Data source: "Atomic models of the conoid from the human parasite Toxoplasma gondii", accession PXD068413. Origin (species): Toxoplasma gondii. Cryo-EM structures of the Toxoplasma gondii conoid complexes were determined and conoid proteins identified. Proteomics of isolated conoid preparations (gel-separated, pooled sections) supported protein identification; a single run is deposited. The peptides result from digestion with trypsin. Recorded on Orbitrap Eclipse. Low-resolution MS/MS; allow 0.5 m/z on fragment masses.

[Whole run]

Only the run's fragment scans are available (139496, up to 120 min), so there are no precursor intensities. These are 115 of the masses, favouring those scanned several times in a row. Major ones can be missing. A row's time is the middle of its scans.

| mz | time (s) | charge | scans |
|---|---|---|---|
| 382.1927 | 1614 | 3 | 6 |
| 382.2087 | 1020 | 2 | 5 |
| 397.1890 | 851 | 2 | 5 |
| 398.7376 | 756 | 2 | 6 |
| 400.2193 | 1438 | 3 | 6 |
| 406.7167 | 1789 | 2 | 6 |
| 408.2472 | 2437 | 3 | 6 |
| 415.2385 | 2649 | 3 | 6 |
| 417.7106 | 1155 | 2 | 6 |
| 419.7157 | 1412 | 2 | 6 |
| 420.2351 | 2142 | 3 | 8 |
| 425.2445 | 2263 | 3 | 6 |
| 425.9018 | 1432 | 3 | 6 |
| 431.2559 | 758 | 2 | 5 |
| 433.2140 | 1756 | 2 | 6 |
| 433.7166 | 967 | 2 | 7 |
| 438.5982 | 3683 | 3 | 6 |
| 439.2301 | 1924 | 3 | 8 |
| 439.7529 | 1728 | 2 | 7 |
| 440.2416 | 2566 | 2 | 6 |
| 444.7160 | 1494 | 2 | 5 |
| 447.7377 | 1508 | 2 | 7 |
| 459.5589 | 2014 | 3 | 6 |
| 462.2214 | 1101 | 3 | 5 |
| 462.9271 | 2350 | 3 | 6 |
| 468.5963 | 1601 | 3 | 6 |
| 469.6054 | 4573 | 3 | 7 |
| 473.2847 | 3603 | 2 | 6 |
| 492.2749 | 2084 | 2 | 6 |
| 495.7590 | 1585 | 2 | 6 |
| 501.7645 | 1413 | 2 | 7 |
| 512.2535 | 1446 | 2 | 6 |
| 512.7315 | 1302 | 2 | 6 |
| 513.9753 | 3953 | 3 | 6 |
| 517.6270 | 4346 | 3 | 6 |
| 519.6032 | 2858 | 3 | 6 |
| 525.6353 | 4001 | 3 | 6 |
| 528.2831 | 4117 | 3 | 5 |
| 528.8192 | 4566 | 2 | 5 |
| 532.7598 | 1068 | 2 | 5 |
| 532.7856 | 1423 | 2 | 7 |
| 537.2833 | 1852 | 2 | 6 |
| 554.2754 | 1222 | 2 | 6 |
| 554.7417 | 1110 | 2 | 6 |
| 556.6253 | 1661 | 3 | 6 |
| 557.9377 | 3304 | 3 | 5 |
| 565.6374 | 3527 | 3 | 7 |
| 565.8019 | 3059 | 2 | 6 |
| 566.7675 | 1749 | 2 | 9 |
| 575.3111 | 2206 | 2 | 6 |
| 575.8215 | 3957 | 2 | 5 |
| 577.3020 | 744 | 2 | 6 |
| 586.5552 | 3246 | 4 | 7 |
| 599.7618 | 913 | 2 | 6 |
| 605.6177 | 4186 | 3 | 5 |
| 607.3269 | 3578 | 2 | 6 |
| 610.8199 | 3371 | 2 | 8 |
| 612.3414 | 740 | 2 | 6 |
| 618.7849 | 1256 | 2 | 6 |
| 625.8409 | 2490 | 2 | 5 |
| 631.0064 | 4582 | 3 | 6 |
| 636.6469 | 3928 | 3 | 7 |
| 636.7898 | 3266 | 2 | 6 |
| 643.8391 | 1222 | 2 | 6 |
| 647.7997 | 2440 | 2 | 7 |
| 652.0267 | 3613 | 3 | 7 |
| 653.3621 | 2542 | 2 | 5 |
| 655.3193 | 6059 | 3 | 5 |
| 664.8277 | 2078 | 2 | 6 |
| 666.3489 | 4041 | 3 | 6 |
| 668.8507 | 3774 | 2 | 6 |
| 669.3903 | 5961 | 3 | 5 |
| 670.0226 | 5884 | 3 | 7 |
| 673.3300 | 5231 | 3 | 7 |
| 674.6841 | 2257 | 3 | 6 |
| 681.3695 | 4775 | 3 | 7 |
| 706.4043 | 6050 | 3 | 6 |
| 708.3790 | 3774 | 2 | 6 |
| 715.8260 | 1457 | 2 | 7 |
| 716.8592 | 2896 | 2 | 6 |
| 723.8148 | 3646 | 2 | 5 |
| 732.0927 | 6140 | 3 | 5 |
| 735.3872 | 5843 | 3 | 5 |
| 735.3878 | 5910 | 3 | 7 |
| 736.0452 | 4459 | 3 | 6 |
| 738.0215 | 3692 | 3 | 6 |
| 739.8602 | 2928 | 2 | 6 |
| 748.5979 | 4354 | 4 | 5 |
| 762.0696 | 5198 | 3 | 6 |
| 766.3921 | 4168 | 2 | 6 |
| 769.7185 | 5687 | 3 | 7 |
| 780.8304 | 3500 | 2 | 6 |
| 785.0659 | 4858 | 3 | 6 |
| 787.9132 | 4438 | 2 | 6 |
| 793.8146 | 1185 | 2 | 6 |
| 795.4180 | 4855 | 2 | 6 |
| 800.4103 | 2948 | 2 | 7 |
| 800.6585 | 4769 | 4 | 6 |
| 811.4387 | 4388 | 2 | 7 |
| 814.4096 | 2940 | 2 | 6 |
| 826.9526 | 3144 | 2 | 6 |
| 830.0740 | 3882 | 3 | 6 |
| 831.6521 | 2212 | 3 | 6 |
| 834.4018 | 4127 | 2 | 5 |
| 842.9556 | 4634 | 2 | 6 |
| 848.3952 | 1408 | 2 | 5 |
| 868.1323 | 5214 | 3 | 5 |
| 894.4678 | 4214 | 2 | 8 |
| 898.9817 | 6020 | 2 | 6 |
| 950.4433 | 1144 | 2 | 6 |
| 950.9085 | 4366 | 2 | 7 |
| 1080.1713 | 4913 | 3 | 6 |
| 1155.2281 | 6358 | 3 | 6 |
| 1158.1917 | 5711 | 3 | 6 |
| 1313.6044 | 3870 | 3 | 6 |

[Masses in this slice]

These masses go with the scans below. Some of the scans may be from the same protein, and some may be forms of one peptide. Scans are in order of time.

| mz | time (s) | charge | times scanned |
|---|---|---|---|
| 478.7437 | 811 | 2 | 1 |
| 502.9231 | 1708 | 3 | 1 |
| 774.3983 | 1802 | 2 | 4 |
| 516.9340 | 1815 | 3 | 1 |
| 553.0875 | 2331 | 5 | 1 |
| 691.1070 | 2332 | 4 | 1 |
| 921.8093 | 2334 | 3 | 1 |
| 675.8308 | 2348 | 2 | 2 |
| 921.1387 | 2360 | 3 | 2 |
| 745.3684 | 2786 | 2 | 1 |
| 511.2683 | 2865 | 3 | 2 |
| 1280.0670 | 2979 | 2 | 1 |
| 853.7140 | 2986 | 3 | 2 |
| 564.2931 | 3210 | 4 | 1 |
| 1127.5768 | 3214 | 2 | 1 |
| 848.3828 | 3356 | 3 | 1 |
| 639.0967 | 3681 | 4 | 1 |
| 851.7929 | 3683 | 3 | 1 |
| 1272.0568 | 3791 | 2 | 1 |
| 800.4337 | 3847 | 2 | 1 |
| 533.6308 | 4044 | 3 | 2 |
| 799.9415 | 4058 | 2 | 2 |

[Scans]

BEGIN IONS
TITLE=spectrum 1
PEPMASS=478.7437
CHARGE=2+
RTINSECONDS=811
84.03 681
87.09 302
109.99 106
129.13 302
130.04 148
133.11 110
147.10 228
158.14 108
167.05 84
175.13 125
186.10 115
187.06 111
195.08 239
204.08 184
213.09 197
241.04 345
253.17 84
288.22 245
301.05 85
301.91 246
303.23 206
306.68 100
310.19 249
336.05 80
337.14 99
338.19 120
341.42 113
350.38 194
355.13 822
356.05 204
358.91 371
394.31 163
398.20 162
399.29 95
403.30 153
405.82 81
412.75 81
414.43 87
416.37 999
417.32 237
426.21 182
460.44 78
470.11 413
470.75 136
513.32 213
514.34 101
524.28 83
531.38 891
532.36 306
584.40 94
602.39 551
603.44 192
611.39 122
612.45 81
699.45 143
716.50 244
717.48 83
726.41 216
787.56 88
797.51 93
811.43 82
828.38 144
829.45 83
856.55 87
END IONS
Candidates, best first:
1. [Gln->pyro-Glu]-QENADLRK (99%)
Source protein: Uncharacterized protein (TGME49_258090, S8GBZ2)
Assigned peaks: a1 84.03 | y1-H2O 129.13 | y1 147.10 | a2 213.09 | b2 241.04 | y5++ 301.91 | y2 303.23 | b3-H2O 337.14 | b3-NH3 338.19 | b3 355.13 | b3 isotope 356.05 | y6++ 358.91 | y3 416.37 | y3 isotope 417.32 | b4 426.21 | precursor-H2O++ 470.11 | y4-H2O 513.32 | y4 531.38 | y4 isotope 532.36 | y5-H2O 584.40 | y5 602.39 | y5 isotope 603.44 | y6-NH3 699.45 | y6 716.50 | y6 isotope 717.48

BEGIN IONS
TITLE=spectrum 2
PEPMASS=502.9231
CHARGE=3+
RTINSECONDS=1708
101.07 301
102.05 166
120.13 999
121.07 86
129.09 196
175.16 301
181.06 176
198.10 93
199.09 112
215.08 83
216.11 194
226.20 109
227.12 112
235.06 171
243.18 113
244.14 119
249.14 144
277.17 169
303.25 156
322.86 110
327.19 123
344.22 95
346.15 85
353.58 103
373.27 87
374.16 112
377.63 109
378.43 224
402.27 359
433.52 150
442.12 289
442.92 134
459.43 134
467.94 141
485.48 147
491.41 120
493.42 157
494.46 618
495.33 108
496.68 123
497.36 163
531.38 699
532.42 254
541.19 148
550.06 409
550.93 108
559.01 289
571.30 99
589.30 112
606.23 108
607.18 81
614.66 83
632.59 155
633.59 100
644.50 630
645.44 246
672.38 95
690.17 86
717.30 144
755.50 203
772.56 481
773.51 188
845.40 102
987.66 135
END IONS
Candidates, best first:
1. QDFESQQLEVKR (99%)
Source protein: Uncharacterized protein (TGME49_258090, S8GBZ2)
Assigned peaks: a1 101.07 | Imm-F 120.13 | y1 175.16 | a2 216.11 | b2-NH3 227.12 | b2 244.14 | y2 303.25 | y5++ 322.86 | b3-H2O or y9+++ 373.27 | b3-NH3 374.16 | y3 402.27 | y8++ 494.46 | y4 531.38 | y4 isotope 532.42 | y9-H2O++ 550.06 | y9++ 559.01 | b5-H2O 589.30 | y10++ 632.59 | y5 644.50 | y5 isotope 645.44 | y11++ 690.17 | b6-H2O 717.30 | y6-NH3 755.50 | y6 772.56 | y6 isotope 773.51 | b7-H2O 845.40 | y8 987.66

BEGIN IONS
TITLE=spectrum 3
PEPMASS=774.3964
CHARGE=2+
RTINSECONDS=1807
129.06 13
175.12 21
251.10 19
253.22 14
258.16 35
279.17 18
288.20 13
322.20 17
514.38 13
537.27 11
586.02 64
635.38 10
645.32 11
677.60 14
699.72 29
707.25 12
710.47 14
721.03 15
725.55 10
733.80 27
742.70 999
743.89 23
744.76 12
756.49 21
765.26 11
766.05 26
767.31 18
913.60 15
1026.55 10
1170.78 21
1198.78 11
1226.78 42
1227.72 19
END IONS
Candidates, best first:
1. LRDENATLLAEM[Oxidation]R (90%)
Source protein: Uncharacterized protein (TGME49_258090, S8GBZ2)
Assigned peaks: y1 175.12 | b4 514.38 | y5 635.38 | b8 913.60 | b11 1226.78 | b11 isotope 1227.72

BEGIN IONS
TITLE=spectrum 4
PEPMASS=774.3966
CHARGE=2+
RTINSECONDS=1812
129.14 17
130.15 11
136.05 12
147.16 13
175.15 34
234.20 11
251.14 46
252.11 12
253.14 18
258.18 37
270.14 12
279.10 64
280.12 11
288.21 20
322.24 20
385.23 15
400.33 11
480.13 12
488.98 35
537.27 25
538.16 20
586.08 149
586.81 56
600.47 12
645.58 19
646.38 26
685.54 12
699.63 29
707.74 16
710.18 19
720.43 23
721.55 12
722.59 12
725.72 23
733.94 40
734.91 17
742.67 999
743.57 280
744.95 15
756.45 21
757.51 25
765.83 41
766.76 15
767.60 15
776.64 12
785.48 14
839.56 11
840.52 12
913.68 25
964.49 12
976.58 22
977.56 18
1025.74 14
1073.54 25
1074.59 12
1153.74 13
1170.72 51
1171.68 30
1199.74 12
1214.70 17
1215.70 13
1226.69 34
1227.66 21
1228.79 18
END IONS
The same precursor as scan 3 and at about the same time. The peaks in common include scan 3's b8, b11 and y1.
Candidates, best first:
1. LRDENATLLAEM[Oxidation]R (90%)
Source protein: Uncharacterized protein (TGME49_258090, S8GBZ2)
Assigned peaks: y1 175.15 | y2 322.24 | b6 699.63 | b8 913.68 | b11 1226.69 | b11 isotope 1227.66

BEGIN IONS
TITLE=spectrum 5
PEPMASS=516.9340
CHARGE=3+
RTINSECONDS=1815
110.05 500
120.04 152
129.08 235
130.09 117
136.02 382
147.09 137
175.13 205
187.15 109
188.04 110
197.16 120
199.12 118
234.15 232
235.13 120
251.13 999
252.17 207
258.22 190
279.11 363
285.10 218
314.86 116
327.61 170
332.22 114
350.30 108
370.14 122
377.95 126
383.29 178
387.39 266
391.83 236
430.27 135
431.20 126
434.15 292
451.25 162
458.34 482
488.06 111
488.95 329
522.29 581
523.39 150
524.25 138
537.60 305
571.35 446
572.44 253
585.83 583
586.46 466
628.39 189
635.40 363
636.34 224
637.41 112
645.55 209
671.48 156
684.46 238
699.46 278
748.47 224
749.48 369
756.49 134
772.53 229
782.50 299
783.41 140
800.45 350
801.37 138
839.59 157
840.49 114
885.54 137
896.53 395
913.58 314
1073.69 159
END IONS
Candidates, best first:
1. LRDENATLLAEM[Oxidation]R isolated at M+1 (99%)
Source protein: Uncharacterized protein (TGME49_258090, S8GBZ2)
Assigned peaks: b2++ 136.02 | y1 175.13 | b5++ 314.86 | b6++ 350.30 | b7-H2O++ 391.83 | y3 451.25 | y4 522.29 | y4 isotope 523.39 | b5 628.39 | y5 635.40 | b6 699.46 | y6 748.47 | b7 800.45 | b7 isotope 801.37 | b8 913.58

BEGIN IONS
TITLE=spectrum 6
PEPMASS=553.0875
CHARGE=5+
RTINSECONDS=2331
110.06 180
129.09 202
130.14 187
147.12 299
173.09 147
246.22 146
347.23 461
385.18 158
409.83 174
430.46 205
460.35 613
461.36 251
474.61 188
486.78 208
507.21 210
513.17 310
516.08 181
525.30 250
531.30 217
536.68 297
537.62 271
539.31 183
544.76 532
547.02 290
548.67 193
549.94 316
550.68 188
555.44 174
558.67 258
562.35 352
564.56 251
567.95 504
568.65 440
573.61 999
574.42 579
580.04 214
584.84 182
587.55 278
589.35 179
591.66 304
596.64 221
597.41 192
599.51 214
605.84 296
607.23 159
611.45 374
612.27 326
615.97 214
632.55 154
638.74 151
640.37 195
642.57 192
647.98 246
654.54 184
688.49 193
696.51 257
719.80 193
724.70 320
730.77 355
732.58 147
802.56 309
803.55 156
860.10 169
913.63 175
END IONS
Candidates, best first:
1. HQNKGDHAM[Oxidation]KLDQQALQNDLITVK (99%)
Source protein: Uncharacterized protein (TGME49_258090, S8GBZ2)
Assigned peaks: Imm-H 110.06 | y1-H2O 129.09 | y1 147.12 | y2 246.22 | y3 347.23 | y4 460.35 | y4 isotope 461.36 | y5-H2O 555.44 | y5 or b15+++ 573.61 | b16+++ 611.45 | y6 688.49 | b12++ 696.51 | b19+++ 730.77 | y7 802.56 | y7 isotope 803.55 | b15++ 860.10

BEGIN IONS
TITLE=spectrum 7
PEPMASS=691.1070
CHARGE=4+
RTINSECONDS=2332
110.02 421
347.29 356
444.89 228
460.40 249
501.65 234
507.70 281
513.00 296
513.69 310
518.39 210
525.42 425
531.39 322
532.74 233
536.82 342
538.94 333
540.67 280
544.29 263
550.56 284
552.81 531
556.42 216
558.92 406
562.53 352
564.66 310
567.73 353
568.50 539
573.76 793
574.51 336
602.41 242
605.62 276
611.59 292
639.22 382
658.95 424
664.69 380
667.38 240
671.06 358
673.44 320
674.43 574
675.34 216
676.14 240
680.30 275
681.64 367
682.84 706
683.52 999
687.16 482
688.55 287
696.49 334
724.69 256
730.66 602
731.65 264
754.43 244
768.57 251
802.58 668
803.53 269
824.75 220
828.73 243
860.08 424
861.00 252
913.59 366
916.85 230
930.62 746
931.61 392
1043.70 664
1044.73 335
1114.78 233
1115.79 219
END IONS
Same neutral mass as scan 6, in a different charge state and at about the same time. Recurring here: that scan's b12++, b15++, b16+++, b19+++, y3, y4, y6 and y7.
Candidates, best first:
1. HQNKGDHAM[Oxidation]KLDQQALQNDLITVK (99%)
Source protein: Uncharacterized protein (TGME49_258090, S8GBZ2)
Assigned peaks: Imm-H 110.02 | y3 347.29 | b8++ 444.89 | y4 460.40 | b13+++ 507.70 | b9++ 518.39 | y5-NH3 556.42 | b16+++ 611.59 | b6 680.30 | y6 688.55 | b12++ 696.49 | b19+++ 730.66 | y7 802.58 | y7 isotope 803.53 | b14++ 824.75 | b15++ 860.08 | b16++ 916.85 | y8 930.62 | y8 isotope 931.61 | y9 1043.70 | y9 isotope 1044.73 | y10 1114.78

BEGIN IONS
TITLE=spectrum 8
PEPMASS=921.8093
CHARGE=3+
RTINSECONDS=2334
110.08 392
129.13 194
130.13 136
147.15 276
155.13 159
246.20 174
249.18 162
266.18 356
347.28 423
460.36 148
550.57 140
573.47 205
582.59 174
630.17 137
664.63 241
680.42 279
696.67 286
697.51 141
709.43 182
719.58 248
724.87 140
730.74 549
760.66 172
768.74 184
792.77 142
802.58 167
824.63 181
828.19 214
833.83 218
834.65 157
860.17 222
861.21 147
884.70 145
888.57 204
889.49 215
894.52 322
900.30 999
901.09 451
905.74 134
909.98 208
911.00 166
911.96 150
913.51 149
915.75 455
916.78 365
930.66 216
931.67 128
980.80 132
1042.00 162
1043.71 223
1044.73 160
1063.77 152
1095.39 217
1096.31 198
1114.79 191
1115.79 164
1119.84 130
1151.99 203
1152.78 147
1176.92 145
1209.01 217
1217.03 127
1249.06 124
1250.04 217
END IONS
Candidates, best first:
1. HQNKGDHAM[Oxidation]KLDQQALQNDLITVK isolated at M+2 (90%)
Source protein: Uncharacterized protein (TGME49_258090, S8GBZ2)
Assigned peaks: Imm-H 110.08 | y1-H2O 129.13 | y1 147.15 | y2 246.20 | b2-NH3 249.18 | b2 266.18 | y3 347.28 | y4 460.36 | y5 573.47 | b10++ 582.59 | b6 680.42 | b12++ 696.67 | b19+++ 730.74 | b13++ 760.66 | y7 802.58 | b14++ 824.63 | b15++ 860.17 | b8 888.57 | y8 930.66 | y8 isotope 931.67 | b17++ 980.80 | y9 1043.71 | y9 isotope 1044.73 | b19++ 1095.39 | y10 1114.79 | y10 isotope 1115.79

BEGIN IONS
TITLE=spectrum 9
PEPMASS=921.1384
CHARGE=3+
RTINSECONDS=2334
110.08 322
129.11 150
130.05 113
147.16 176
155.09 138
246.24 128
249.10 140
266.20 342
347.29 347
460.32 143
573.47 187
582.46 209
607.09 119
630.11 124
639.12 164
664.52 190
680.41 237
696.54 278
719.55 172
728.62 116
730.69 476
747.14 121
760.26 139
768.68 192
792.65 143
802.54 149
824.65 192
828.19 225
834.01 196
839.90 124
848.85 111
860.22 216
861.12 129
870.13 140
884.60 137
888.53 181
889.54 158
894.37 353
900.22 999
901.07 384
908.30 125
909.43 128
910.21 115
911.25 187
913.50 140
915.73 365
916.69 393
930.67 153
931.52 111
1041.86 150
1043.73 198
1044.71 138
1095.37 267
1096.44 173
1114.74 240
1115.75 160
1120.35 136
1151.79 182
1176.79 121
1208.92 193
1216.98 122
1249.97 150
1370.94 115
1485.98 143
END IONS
Same neutral mass as scan 7, in a different charge state and at about the same time. Shared peaks include that scan's b16++, b19+++, y3, y4, y7, y8, y9 and y10.
Candidates, best first:
1. HQNKGDHAM[Oxidation]KLDQQALQNDLITVK (99%)
Source protein: Uncharacterized protein (TGME49_258090, S8GBZ2)
Assigned peaks: Imm-H 110.08 | y1-H2O 129.11 | y1 147.16 | y2 246.24 | b2-NH3 249.10 | b2 266.20 | y3 347.29 | y4 460.32 | y5 573.47 | b10++ 582.46 | b11++ 639.12 | b6 680.41 | b12++ 696.54 | b19+++ 730.69 | y7 802.54 | b14++ 824.65 | b15++ 860.22 | b8 888.53 | b16++ 916.69 | y8 930.67 | y8 isotope 931.52 | y18++ 1041.86 | y9 1043.73 | y9 isotope 1044.71 | b19++ 1095.37 | y10 1114.74 | y10 isotope 1115.75 | b20++ 1151.79 | y12 1370.94 | y13 1485.98

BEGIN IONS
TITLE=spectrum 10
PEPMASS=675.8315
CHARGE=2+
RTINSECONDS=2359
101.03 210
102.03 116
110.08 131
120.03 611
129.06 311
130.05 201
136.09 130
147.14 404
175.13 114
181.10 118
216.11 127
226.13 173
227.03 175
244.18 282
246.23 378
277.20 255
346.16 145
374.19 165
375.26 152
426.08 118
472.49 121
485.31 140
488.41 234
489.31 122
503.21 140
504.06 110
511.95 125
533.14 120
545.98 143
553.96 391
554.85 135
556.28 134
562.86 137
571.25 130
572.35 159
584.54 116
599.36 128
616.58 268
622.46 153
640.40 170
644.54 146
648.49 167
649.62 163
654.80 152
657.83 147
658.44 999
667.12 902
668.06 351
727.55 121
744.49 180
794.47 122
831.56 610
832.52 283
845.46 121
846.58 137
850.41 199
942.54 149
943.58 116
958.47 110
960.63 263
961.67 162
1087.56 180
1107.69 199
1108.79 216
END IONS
Against scan 2, this peptide measures about 156.10 Da lighter. Recurring here: scan 2's b2. Moved by the same mass: that scan's y2 to 147.14 (y1 here), y3 to 246.23 (y2 here), y5 to 488.41 (y4 here), y6 to 616.58 (y5 here), y8 to 831.56 (y7 here).
Candidates, best first:
1. QDFESQQLEVK (99%)
Source protein: Uncharacterized protein (TGME49_258090, S8GBZ2)
Assigned peaks: Imm-F 120.03 | y1-H2O 129.06 | y1 147.14 | a2 216.11 | b2-H2O 226.13 | b2 244.18 | y2 246.23 | b3-NH3 374.19 | y4 488.41 | b4-NH3 503.21 | y5 616.58 | precursor-H2O++ 667.12 | y6 744.49 | y7 831.56 | y7 isotope 832.52 | b7-H2O 845.46 | y8-H2O 942.54 | b8-H2O 958.47 | y8 960.63 | y8 isotope 961.67 | b9-H2O 1087.56 | y9 1107.69

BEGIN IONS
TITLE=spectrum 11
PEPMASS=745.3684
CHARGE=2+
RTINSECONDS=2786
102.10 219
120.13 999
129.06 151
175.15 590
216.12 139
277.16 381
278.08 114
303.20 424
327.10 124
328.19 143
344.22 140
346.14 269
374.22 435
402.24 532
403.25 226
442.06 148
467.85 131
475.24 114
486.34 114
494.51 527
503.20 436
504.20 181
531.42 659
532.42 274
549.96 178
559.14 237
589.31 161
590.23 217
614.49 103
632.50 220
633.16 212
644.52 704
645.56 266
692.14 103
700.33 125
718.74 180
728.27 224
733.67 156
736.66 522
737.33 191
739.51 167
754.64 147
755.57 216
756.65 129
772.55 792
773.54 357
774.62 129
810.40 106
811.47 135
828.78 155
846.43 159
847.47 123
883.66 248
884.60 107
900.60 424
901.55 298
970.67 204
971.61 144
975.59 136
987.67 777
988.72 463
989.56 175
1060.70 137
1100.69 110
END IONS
Relative to scan 2, the neutral mass is about 17.03 Da lighter. The peaks in common include that scan's y3, y4, y5, y6, y8, y8++, y9++ and y10++.
Candidates, best first:
1. [Gln->pyro-Glu]-QDFESQQLEVKR (99%)
Source protein: Uncharacterized protein (TGME49_258090, S8GBZ2)
Assigned peaks: Imm-F 120.13 | y1 175.15 | y2 303.20 | a3 346.14 | b3 374.22 | y3 402.24 | a4 475.24 | y8++ 494.51 | b4 503.20 | b4 isotope 504.20 | y4 531.42 | y4 isotope 532.42 | y9++ 559.14 | b5 590.23 | y10++ 632.50 | y5 644.52 | y5 isotope 645.56 | b6-H2O 700.33 | precursor-H2O++ 736.66 | y6 772.55 | y6 isotope 773.54 | b7 846.43 | y7 900.60 | y7 isotope 901.55 | y8 987.67 | y8 isotope 988.72

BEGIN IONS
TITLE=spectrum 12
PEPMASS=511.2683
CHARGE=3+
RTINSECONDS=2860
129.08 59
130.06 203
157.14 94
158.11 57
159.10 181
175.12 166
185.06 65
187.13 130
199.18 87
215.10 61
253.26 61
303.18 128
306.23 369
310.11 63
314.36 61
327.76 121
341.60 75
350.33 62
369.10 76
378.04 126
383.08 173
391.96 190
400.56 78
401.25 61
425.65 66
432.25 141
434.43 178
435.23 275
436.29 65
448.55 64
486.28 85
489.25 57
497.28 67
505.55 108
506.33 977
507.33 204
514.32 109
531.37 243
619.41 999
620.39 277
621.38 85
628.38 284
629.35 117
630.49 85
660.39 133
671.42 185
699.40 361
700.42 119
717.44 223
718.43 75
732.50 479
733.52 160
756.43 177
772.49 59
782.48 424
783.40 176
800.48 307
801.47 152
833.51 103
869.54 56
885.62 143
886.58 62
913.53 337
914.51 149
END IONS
Relative to scan 3, the neutral mass is about 16.00 Da lighter. The peaks in common include that scan's b4, b8 and y1. Shifted by that mass: that scan's y5 to 619.41.
Candidates, best first:
1. LRDENATLLAEMR (99%)
Source protein: Uncharacterized protein (TGME49_258090, S8GBZ2)
Assigned peaks: y1-H2O 157.14 | y1 175.12 | b2-NH3 253.26 | y2 306.23 | b6++ 350.33 | b7-H2O++ 391.96 | y3 435.23 | y3 isotope 436.29 | a4 486.28 | y4-NH3 489.25 | b4-NH3 497.28 | y4 506.33 | y4 isotope 507.33 | b4 514.32 | y5 619.41 | y5 isotope 620.39 | b5 628.38 | b5 isotope 629.35 | b6 699.40 | b6 isotope 700.42 | y6 732.50 | y6 isotope 733.52 | b7-H2O 782.48 | b7-H2O isotope 783.40 | b7 800.48 | b7 isotope 801.47 | y7 833.51 | b8 913.53 | b8 isotope 914.51

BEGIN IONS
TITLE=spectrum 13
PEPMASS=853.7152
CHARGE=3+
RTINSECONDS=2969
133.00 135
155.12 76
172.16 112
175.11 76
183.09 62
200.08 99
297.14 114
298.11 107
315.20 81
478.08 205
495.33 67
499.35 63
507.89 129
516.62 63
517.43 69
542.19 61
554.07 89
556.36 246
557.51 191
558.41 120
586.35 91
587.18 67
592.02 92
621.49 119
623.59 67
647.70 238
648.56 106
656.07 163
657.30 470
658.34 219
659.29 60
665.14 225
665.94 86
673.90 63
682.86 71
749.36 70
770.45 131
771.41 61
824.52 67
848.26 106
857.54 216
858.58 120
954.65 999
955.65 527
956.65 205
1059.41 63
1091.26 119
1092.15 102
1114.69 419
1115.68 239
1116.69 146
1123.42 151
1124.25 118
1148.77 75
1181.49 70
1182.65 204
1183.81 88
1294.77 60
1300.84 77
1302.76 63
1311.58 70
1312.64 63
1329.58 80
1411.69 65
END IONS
Candidates, best first:
1. QADPM[Oxidation]M[Oxidation]TEHDASVC[Carbamidomethyl]PSLTGPLNR (99%)
Source protein: Uncharacterized protein (TGME49_258090, S8GBZ2)
Assigned peaks: a2 172.16 | y1 175.11 | b2-NH3 183.09 | b2 200.08 | b3-H2O 297.14 | b3 315.20 | y9++ 478.08 | y4 499.35 | y5 556.36 | b11-H2O++ 621.49 | y6 657.30 | y6 isotope 658.34 | b12++ 673.90 | y20+++ 749.36 | y7 770.45 | y7 isotope 771.41 | y8 857.54 | y8 isotope 858.58 | y9 954.65 | y9 isotope 955.65 | y10 1114.69 | y10 isotope 1115.68 | y20++ 1123.42 | y12 1300.84

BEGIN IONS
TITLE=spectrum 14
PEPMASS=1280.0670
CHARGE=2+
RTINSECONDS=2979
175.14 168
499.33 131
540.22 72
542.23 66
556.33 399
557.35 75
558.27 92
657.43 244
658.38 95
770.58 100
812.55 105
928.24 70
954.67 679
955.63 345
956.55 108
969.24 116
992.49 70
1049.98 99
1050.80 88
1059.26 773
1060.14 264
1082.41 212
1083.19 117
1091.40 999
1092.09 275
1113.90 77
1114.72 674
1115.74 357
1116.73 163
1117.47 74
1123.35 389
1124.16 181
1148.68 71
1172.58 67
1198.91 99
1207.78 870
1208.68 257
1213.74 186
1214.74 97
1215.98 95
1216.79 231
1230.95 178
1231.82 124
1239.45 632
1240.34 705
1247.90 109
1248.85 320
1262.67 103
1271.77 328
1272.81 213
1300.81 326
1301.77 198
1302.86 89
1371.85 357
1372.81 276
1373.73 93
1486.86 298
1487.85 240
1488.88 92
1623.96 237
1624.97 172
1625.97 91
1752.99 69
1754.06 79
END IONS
The same neutral mass as scan 13, at another charge and at about the same time. Recurring here: that scan's y4, y5, y6, y7, y9, y10, y12 and y20++.
Candidates, best first:
1. QADPM[Oxidation]M[Oxidation]TEHDASVC[Carbamidomethyl]PSLTGPLNR (99%)
Source protein: Uncharacterized protein (TGME49_258090, S8GBZ2)
Assigned peaks: y1 175.14 | y4 499.33 | b5-NH3 542.23 | y5 556.33 | y5 isotope 557.35 | y6 657.43 | y6 isotope 658.38 | y7 770.58 | y15++ 812.55 | y9 954.67 | y9 isotope 955.63 | y10 1114.72 | y10 isotope 1115.74 | y20++ 1123.35 | y11 1213.74 | y11 isotope 1214.74 | y12 1300.81 | y12 isotope 1301.77 | y13 1371.85 | y13 isotope 1372.81 | y14 1486.86 | y14 isotope 1487.85 | y15 1623.96 | y15 isotope 1624.97 | y16 1752.99 | y16 isotope 1754.06

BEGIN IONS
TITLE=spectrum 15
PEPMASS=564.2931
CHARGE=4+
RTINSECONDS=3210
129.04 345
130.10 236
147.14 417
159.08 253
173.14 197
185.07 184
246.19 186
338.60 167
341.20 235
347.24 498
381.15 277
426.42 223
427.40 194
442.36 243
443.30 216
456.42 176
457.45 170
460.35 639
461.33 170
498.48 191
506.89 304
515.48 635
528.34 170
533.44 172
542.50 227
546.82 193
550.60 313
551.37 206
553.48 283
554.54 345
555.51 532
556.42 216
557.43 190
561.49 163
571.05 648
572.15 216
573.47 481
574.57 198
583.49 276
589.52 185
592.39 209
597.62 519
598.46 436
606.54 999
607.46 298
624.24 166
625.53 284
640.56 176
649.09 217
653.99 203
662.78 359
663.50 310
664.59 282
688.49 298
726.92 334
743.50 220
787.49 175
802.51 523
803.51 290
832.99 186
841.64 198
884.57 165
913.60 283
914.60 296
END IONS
Relative to scan 9, the neutral mass is about 507.25 Da lighter. Shared peaks include scan 9's y1, y2, y3, y4, y5 and y7. Shifted by that mass, divided by the ion's charge: scan 9's b6 to 173.14 (b2 here), b8 to 381.15 (b4 here), b14++ to 571.05 (b10++ here), b15++ to 606.54 (b11++ here), b16++ to 662.78 (b12++ here).
Candidates, best first:
1. GDHAM[Oxidation]KLDQQALQNDLITVK (99%)
Source protein: Uncharacterized protein (TGME49_258090, S8GBZ2)
Assigned peaks: y1-H2O 129.04 | y1 147.14 | b2 173.14 | y2 246.19 | y3 347.24 | b4 381.15 | y4-H2O or b12+++ 442.36 | y4 460.35 | y4 isotope 461.33 | b9++ 506.89 | b5 528.34 | b10++ 571.05 | y5 573.47 | y5 isotope 574.57 | b11++ 606.54 | b12-H2O++ 653.99 | b12++ 662.78 | y6 688.49 | b13++ 726.92 | y13++ 743.50 | y7 802.51 | y7 isotope 803.51 | b15++ 841.64 | b8 884.57

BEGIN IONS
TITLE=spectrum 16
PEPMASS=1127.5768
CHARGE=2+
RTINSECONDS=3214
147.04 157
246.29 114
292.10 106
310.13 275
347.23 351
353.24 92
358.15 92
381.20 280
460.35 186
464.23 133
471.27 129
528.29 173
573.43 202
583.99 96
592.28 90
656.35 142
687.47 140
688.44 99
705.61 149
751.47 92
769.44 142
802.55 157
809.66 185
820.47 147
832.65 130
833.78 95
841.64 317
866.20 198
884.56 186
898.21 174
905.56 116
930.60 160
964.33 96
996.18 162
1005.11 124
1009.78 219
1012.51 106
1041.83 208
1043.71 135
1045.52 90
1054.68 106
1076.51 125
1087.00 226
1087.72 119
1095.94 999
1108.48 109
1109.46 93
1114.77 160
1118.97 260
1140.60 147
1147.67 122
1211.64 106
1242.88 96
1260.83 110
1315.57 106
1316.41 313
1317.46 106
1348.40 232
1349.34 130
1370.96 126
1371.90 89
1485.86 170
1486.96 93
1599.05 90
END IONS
The same neutral mass as scan 15, at another charge and at about the same time. Shared peaks include scan 15's b15++, y1, y2, y3, y4, y5, y6 and y7.
Candidates, best first:
1. GDHAM[Oxidation]KLDQQALQNDLITVK (99%)
Source protein: Uncharacterized protein (TGME49_258090, S8GBZ2)
Assigned peaks: y1 147.04 | y2 246.29 | b3-H2O 292.10 | b3 310.13 | y3 347.23 | a4 353.24 | b4 381.20 | y4 460.35 | b5 528.29 | y5 573.43 | b6 656.35 | y6 688.44 | b7-H2O 751.47 | b7 769.44 | y7 802.55 | b15++ 841.64 | b8 884.56 | b16++ 898.21 | y8 930.60 | b18++ 1005.11 | b9 1012.51 | y18++ 1041.83 | y9 1043.71 | b19++ 1054.68 | y10 1114.77 | b10 1140.60 | b11 1211.64 | y11 1242.88 | y12 1370.96 | y12 isotope 1371.90 | y13 1485.86 | y13 isotope 1486.96 | y14 1599.05

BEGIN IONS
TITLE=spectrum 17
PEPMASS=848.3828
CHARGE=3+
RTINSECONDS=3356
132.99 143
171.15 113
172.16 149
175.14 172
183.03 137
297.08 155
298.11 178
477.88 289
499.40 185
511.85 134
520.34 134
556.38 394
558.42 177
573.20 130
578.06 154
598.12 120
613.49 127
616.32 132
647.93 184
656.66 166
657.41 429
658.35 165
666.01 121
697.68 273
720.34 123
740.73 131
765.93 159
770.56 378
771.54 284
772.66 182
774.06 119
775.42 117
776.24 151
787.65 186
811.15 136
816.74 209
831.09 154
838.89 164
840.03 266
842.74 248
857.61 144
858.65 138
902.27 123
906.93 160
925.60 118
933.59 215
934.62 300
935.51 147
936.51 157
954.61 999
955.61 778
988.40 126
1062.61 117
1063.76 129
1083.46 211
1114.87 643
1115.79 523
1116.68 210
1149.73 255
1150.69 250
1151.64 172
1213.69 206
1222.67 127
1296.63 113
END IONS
Candidates, best first:
1. QADPMM[Oxidation]TEHDASVC[Carbamidomethyl]PSLTGPLNR (45%)
2. QADPM[Oxidation]MTEHDASVC[Carbamidomethyl]PSLTGPLNR (45%)
Source protein: Uncharacterized protein (TGME49_258090, S8GBZ2)
Assigned peaks for the first candidate: a2 172.16 | y1 175.14 | y9++ 477.88 | y4 499.40 | y5 556.38 | b11-H2O++ 613.49 | y6 657.41 | y6 isotope 658.35 | b12++ 666.01 | y7 770.56 | precursor-H2O+++ 842.74 | y8 857.61 | y9 954.61 | y9 isotope 955.61 | b20-H2O++ 1062.61 | y20++ or y10 1114.87 | y11 1213.69

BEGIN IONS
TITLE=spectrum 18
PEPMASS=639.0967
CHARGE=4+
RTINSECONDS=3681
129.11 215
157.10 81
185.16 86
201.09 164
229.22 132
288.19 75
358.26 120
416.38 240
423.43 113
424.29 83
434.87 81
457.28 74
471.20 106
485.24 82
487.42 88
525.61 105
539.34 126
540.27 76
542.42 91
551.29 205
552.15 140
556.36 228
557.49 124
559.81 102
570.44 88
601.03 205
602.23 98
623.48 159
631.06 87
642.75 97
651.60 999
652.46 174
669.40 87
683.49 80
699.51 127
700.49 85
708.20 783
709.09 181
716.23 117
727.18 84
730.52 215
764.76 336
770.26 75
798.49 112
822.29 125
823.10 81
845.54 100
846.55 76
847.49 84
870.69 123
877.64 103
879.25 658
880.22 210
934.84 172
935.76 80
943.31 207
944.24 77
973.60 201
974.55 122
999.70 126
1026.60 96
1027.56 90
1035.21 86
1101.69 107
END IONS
Candidates, best first:
1. LDQQALQNDLITVKQENADLRK (99%)
Source protein: Uncharacterized protein (TGME49_258090, S8GBZ2)
Assigned peaks: y1-H2O 129.11 | b2 229.22 | y3 416.38 | y7++ 423.43 | y11+++ 434.87 | a4 457.28 | b4 485.24 | y8++ 487.42 | b5-NH3 539.34 | b5 556.36 | y10++ 601.03 | y11++ 651.60 | b6 669.40 | y12++ 708.20 | b13++ 727.18 | y13++ 764.76 | y14++ 822.29 | y7 845.54 | y15++ 879.25 | y16++ 943.31 | y8 973.60 | y8 isotope 974.55 | y17++ 999.70 | b9 1026.60 | y18++ 1035.21 | y9 1101.69

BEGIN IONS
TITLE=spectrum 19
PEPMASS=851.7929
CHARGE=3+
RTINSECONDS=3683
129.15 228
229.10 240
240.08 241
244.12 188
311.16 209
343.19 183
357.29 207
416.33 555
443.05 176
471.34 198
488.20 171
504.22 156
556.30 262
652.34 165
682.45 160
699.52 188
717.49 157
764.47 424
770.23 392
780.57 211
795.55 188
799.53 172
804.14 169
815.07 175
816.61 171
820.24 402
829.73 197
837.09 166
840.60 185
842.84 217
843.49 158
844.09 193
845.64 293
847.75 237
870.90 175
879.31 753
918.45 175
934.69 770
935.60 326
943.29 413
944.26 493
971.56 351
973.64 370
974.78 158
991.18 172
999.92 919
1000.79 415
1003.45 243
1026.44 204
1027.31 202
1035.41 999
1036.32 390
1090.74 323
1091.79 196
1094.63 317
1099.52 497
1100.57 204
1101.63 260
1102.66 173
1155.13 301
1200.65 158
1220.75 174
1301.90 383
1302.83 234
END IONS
Same neutral mass as scan 18, at another charge and at about the same time. The peaks in common include scan 18's y7, y8, y9, y13++, y15++, y16++, y17++ and y18++.
Candidates, best first:
1. LDQQALQNDLITVKQENADLRK (99%)
Source protein: Uncharacterized protein (TGME49_258090, S8GBZ2)
Assigned peaks: y1-H2O 129.15 | b2 229.10 | b3 357.29 | y3 416.33 | b5 556.30 | b6-NH3 652.34 | y13++ 764.47 | y7 845.64 | y15++ 879.31 | y16++ 943.29 | y8 973.64 | y8 isotope 974.78 | y17++ 999.92 | y18++ 1035.41 | y19++ 1099.52 | y9 1101.63 | y9 isotope 1102.66 | y10 1200.65 | y21++ 1220.75 | y11 1301.90 | y11 isotope 1302.83

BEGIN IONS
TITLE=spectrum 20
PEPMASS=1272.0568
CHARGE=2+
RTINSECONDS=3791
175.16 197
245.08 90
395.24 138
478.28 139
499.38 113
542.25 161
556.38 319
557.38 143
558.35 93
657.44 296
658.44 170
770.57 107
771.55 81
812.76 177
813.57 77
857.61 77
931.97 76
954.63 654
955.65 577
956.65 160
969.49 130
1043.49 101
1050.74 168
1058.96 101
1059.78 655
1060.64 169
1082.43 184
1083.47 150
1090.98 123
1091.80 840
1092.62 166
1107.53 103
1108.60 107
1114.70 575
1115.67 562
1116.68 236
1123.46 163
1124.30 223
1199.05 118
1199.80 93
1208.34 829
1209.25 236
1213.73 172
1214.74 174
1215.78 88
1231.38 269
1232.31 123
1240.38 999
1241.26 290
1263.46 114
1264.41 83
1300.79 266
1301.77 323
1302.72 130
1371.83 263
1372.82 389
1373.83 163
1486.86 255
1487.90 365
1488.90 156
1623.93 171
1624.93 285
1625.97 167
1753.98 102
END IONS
Against scan 14, this peptide measures about 16.02 Da lighter. Recurring here: scan 14's y9, y10, y11, y12, y13, y14, y15 and y15++.
Candidates, best first:
1. QADPM[Oxidation]MTEHDASVC[Carbamidomethyl]PSLTGPLNR (65%)
2. QADPMM[Oxidation]TEHDASVC[Carbamidomethyl]PSLTGPLNR (20%)
Source protein: Uncharacterized protein (TGME49_258090, S8GBZ2)
Assigned peaks for the first candidate: y1 175.16 | b4-NH3 395.24 | y4 499.38 | b5-NH3 542.25 | y5 556.38 | y5 isotope 557.38 | y6 657.44 | y7 770.57 | y15++ 812.76 | y8 857.61 | y9 954.63 | y10 1114.70 | y22++ 1208.34 | y11 1213.73 | precursor-H2O++ 1263.46 | y12 1300.79 | y13 1371.83 | y14 1486.86 | y15 1623.93

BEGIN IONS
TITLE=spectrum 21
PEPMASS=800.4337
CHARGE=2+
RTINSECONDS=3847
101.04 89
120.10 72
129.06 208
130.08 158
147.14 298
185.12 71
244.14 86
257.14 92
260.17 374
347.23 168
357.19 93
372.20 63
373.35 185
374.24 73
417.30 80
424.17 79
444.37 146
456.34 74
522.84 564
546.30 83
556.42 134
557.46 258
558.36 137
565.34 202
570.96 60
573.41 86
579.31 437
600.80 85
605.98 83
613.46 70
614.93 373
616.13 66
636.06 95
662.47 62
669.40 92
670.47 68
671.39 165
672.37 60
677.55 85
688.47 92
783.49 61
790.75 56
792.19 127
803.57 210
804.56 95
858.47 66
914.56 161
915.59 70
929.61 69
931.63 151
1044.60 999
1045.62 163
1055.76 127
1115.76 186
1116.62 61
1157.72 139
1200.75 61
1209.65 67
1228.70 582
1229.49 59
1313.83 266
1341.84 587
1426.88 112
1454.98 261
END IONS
Relative to scan 19, the neutral mass is about 953.50 Da lighter. The peaks in common include that scan's b3 and b5. Moved by the same mass, divided by the ion's charge: that scan's y17++ to 522.84 (y9++ here).
Candidates, best first:
1. LDQQALQN[Deamidated]DLITVK (98%)
Source protein: Uncharacterized protein (TGME49_258090, S8GBZ2)
Assigned peaks: y1-H2O 129.06 | y1 147.14 | y3 347.23 | b3 357.19 | y9++ 522.84 | b5 556.42 | y5 573.41 | y11-H2O++ 613.46 | b6 669.40 | y6-NH3 671.39 | y6-NH3 isotope 672.37 | y12-H2O++ 677.55 | y6 688.47 | y7 803.57 | y7 isotope 804.56 | y8-NH3 914.56 | y8-NH3 isotope 915.59 | y8 931.63 | y9 1044.60 | y9 isotope 1045.62 | y10 1115.76 | y10 isotope 1116.62

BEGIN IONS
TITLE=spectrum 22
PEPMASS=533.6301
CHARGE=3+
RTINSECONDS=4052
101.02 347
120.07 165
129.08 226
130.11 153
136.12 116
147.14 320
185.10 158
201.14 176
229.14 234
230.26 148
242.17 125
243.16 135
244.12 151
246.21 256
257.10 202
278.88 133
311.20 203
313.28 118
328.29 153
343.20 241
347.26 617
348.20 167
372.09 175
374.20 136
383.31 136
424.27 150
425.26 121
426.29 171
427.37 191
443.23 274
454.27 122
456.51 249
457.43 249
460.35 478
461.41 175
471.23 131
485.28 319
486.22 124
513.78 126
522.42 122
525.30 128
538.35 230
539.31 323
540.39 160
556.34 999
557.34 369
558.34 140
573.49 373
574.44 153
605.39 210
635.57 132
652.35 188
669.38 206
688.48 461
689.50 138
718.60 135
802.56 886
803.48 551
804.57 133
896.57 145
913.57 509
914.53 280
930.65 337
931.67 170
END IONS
Compared with scan 21, this peptide measures about 0.98 Da lighter. Recurring here: that scan's b5, b6, y1, y3, y5, y6 and y9++.
Candidates, best first:
1. LDQQALQNDLITVK (99%)
Source protein: Uncharacterized protein (TGME49_258090, S8GBZ2)
Assigned peaks: y1 147.14 | a2 201.14 | b2 229.14 | y2 246.21 | y3 347.26 | b8++ 456.51 | y4 460.35 | y4 isotope 461.41 | b4 485.28 | b4 isotope 486.22 | b9++ 513.78 | y9++ 522.42 | b5-H2O 538.35 | b5-NH3 539.31 | b5 556.34 | b5 isotope 557.34 | y5 573.49 | y5 isotope 574.44 | b6-NH3 652.35 | b6 669.38 | y6 688.48 | y6 isotope 689.50 | y7 802.56 | y7 isotope 803.48 | y8 930.65 | y8 isotope 931.67

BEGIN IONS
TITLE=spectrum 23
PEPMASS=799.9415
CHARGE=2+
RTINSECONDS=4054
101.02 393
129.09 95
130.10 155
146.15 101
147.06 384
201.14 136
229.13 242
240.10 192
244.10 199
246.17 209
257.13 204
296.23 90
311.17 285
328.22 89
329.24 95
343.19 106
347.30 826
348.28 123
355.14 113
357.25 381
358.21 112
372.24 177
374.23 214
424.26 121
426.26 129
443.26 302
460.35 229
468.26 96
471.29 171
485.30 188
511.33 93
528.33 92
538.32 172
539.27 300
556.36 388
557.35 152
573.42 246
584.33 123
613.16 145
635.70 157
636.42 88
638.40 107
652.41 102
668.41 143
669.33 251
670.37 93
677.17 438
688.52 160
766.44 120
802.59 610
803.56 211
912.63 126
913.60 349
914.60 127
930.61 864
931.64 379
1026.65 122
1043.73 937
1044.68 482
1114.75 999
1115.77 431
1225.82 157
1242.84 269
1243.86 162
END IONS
Same neutral mass as scan 22, in a different charge state and at about the same time. Recurring here: scan 22's y1, y2, y3, y4, y5, y6, y7 and y8.
Candidates, best first:
1. LDQQALQNDLITVK (99%)
Source protein: Uncharacterized protein (TGME49_258090, S8GBZ2)
Assigned peaks: y1-H2O 129.09 | y1 147.06 | a2 201.14 | b2 229.13 | y2 246.17 | a3 329.24 | y3 347.30 | b3 357.25 | b3 isotope 358.21 | y4 460.35 | b4-NH3 468.26 | b4 485.30 | a5 528.33 | b5-H2O 538.32 | b5-NH3 539.27 | b5 556.36 | b5 isotope 557.35 | y5 573.42 | b6-NH3 652.41 | b6 669.33 | b6 isotope 670.37 | y6 688.52 | y7 802.59 | y7 isotope 803.56 | y8-H2O 912.63 | y8-NH3 913.60 | y8-NH3 isotope 914.60 | y8 930.61 | y8 isotope 931.64 | b9 or y9-NH3 1026.65 | y9 1043.73 | y9 isotope 1044.68 | y10 1114.75 | y10 isotope 1115.77 | y11 1242.84 | y11 isotope 1243.86

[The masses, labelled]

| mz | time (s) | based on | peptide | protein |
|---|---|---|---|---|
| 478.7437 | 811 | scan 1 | [Gln->pyro-Glu]-QENADLRK | Uncharacterized protein (S8GBZ2) |
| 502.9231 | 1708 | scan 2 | QDFESQQLEVKR | Uncharacterized protein (S8GBZ2) |
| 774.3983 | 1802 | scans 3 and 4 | LRDENATLLAEM[Oxidation]R | Uncharacterized protein (S8GBZ2) |
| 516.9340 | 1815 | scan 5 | LRDENATLLAEM[Oxidation]R isolated at M+1 | Uncharacterized protein (S8GBZ2) |
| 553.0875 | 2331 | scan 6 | HQNKGDHAM[Oxidation]KLDQQALQNDLITVK | Uncharacterized protein (S8GBZ2) |
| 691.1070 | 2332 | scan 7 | HQNKGDHAM[Oxidation]KLDQQALQNDLITVK | Uncharacterized protein (S8GBZ2) |
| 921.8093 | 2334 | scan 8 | HQNKGDHAM[Oxidation]KLDQQALQNDLITVK isolated at M+2 | Uncharacterized protein (S8GBZ2) |
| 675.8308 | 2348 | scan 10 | QDFESQQLEVK | Uncharacterized protein (S8GBZ2) |
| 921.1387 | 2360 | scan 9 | HQNKGDHAM[Oxidation]KLDQQALQNDLITVK | Uncharacterized protein (S8GBZ2) |
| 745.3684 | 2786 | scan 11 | [Gln->pyro-Glu]-QDFESQQLEVKR | Uncharacterized protein (S8GBZ2) |
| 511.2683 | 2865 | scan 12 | LRDENATLLAEMR | Uncharacterized protein (S8GBZ2) |
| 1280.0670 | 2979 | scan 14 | QADPM[Oxidation]M[Oxidation]TEHDASVC[Carbamidomethyl]PSLTGPLNR | Uncharacterized protein (S8GBZ2) |
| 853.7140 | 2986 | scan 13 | QADPM[Oxidation]M[Oxidation]TEHDASVC[Carbamidomethyl]PSLTGPLNR | Uncharacterized protein (S8GBZ2) |
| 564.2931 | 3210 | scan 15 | GDHAM[Oxidation]KLDQQALQNDLITVK | Uncharacterized protein (S8GBZ2) |
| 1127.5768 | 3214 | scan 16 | GDHAM[Oxidation]KLDQQALQNDLITVK | Uncharacterized protein (S8GBZ2) |
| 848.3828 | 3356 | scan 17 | QADPMM[Oxidation]TEHDASVC[Carbamidomethyl]PSLTGPLNR (site uncertain) | Uncharacterized protein (S8GBZ2) |
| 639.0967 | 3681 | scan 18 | LDQQALQNDLITVKQENADLRK | Uncharacterized protein (S8GBZ2) |
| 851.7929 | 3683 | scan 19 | LDQQALQNDLITVKQENADLRK | Uncharacterized protein (S8GBZ2) |
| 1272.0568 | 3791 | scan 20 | QADPM[Oxidation]MTEHDASVC[Carbamidomethyl]PSLTGPLNR (site uncertain) | Uncharacterized protein (S8GBZ2) |
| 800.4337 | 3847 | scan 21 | LDQQALQN[Deamidated]DLITVK | Uncharacterized protein (S8GBZ2) |
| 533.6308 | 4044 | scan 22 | LDQQALQNDLITVK | Uncharacterized protein (S8GBZ2) |
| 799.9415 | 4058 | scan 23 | LDQQALQNDLITVK | Uncharacterized protein (S8GBZ2) |

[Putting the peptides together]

- Scans 1, 2, 3, 4, 5, 6, 7, 8, 9, 10, 11, 12, 13, 14, 15, 16, 17, 18, 19, 20, 21, 22 and 23: 9 peptides of Uncharacterized protein (TGME49_258090, S8GBZ2). These scans cover residues 619-675 and 737-759 of its 954 residues.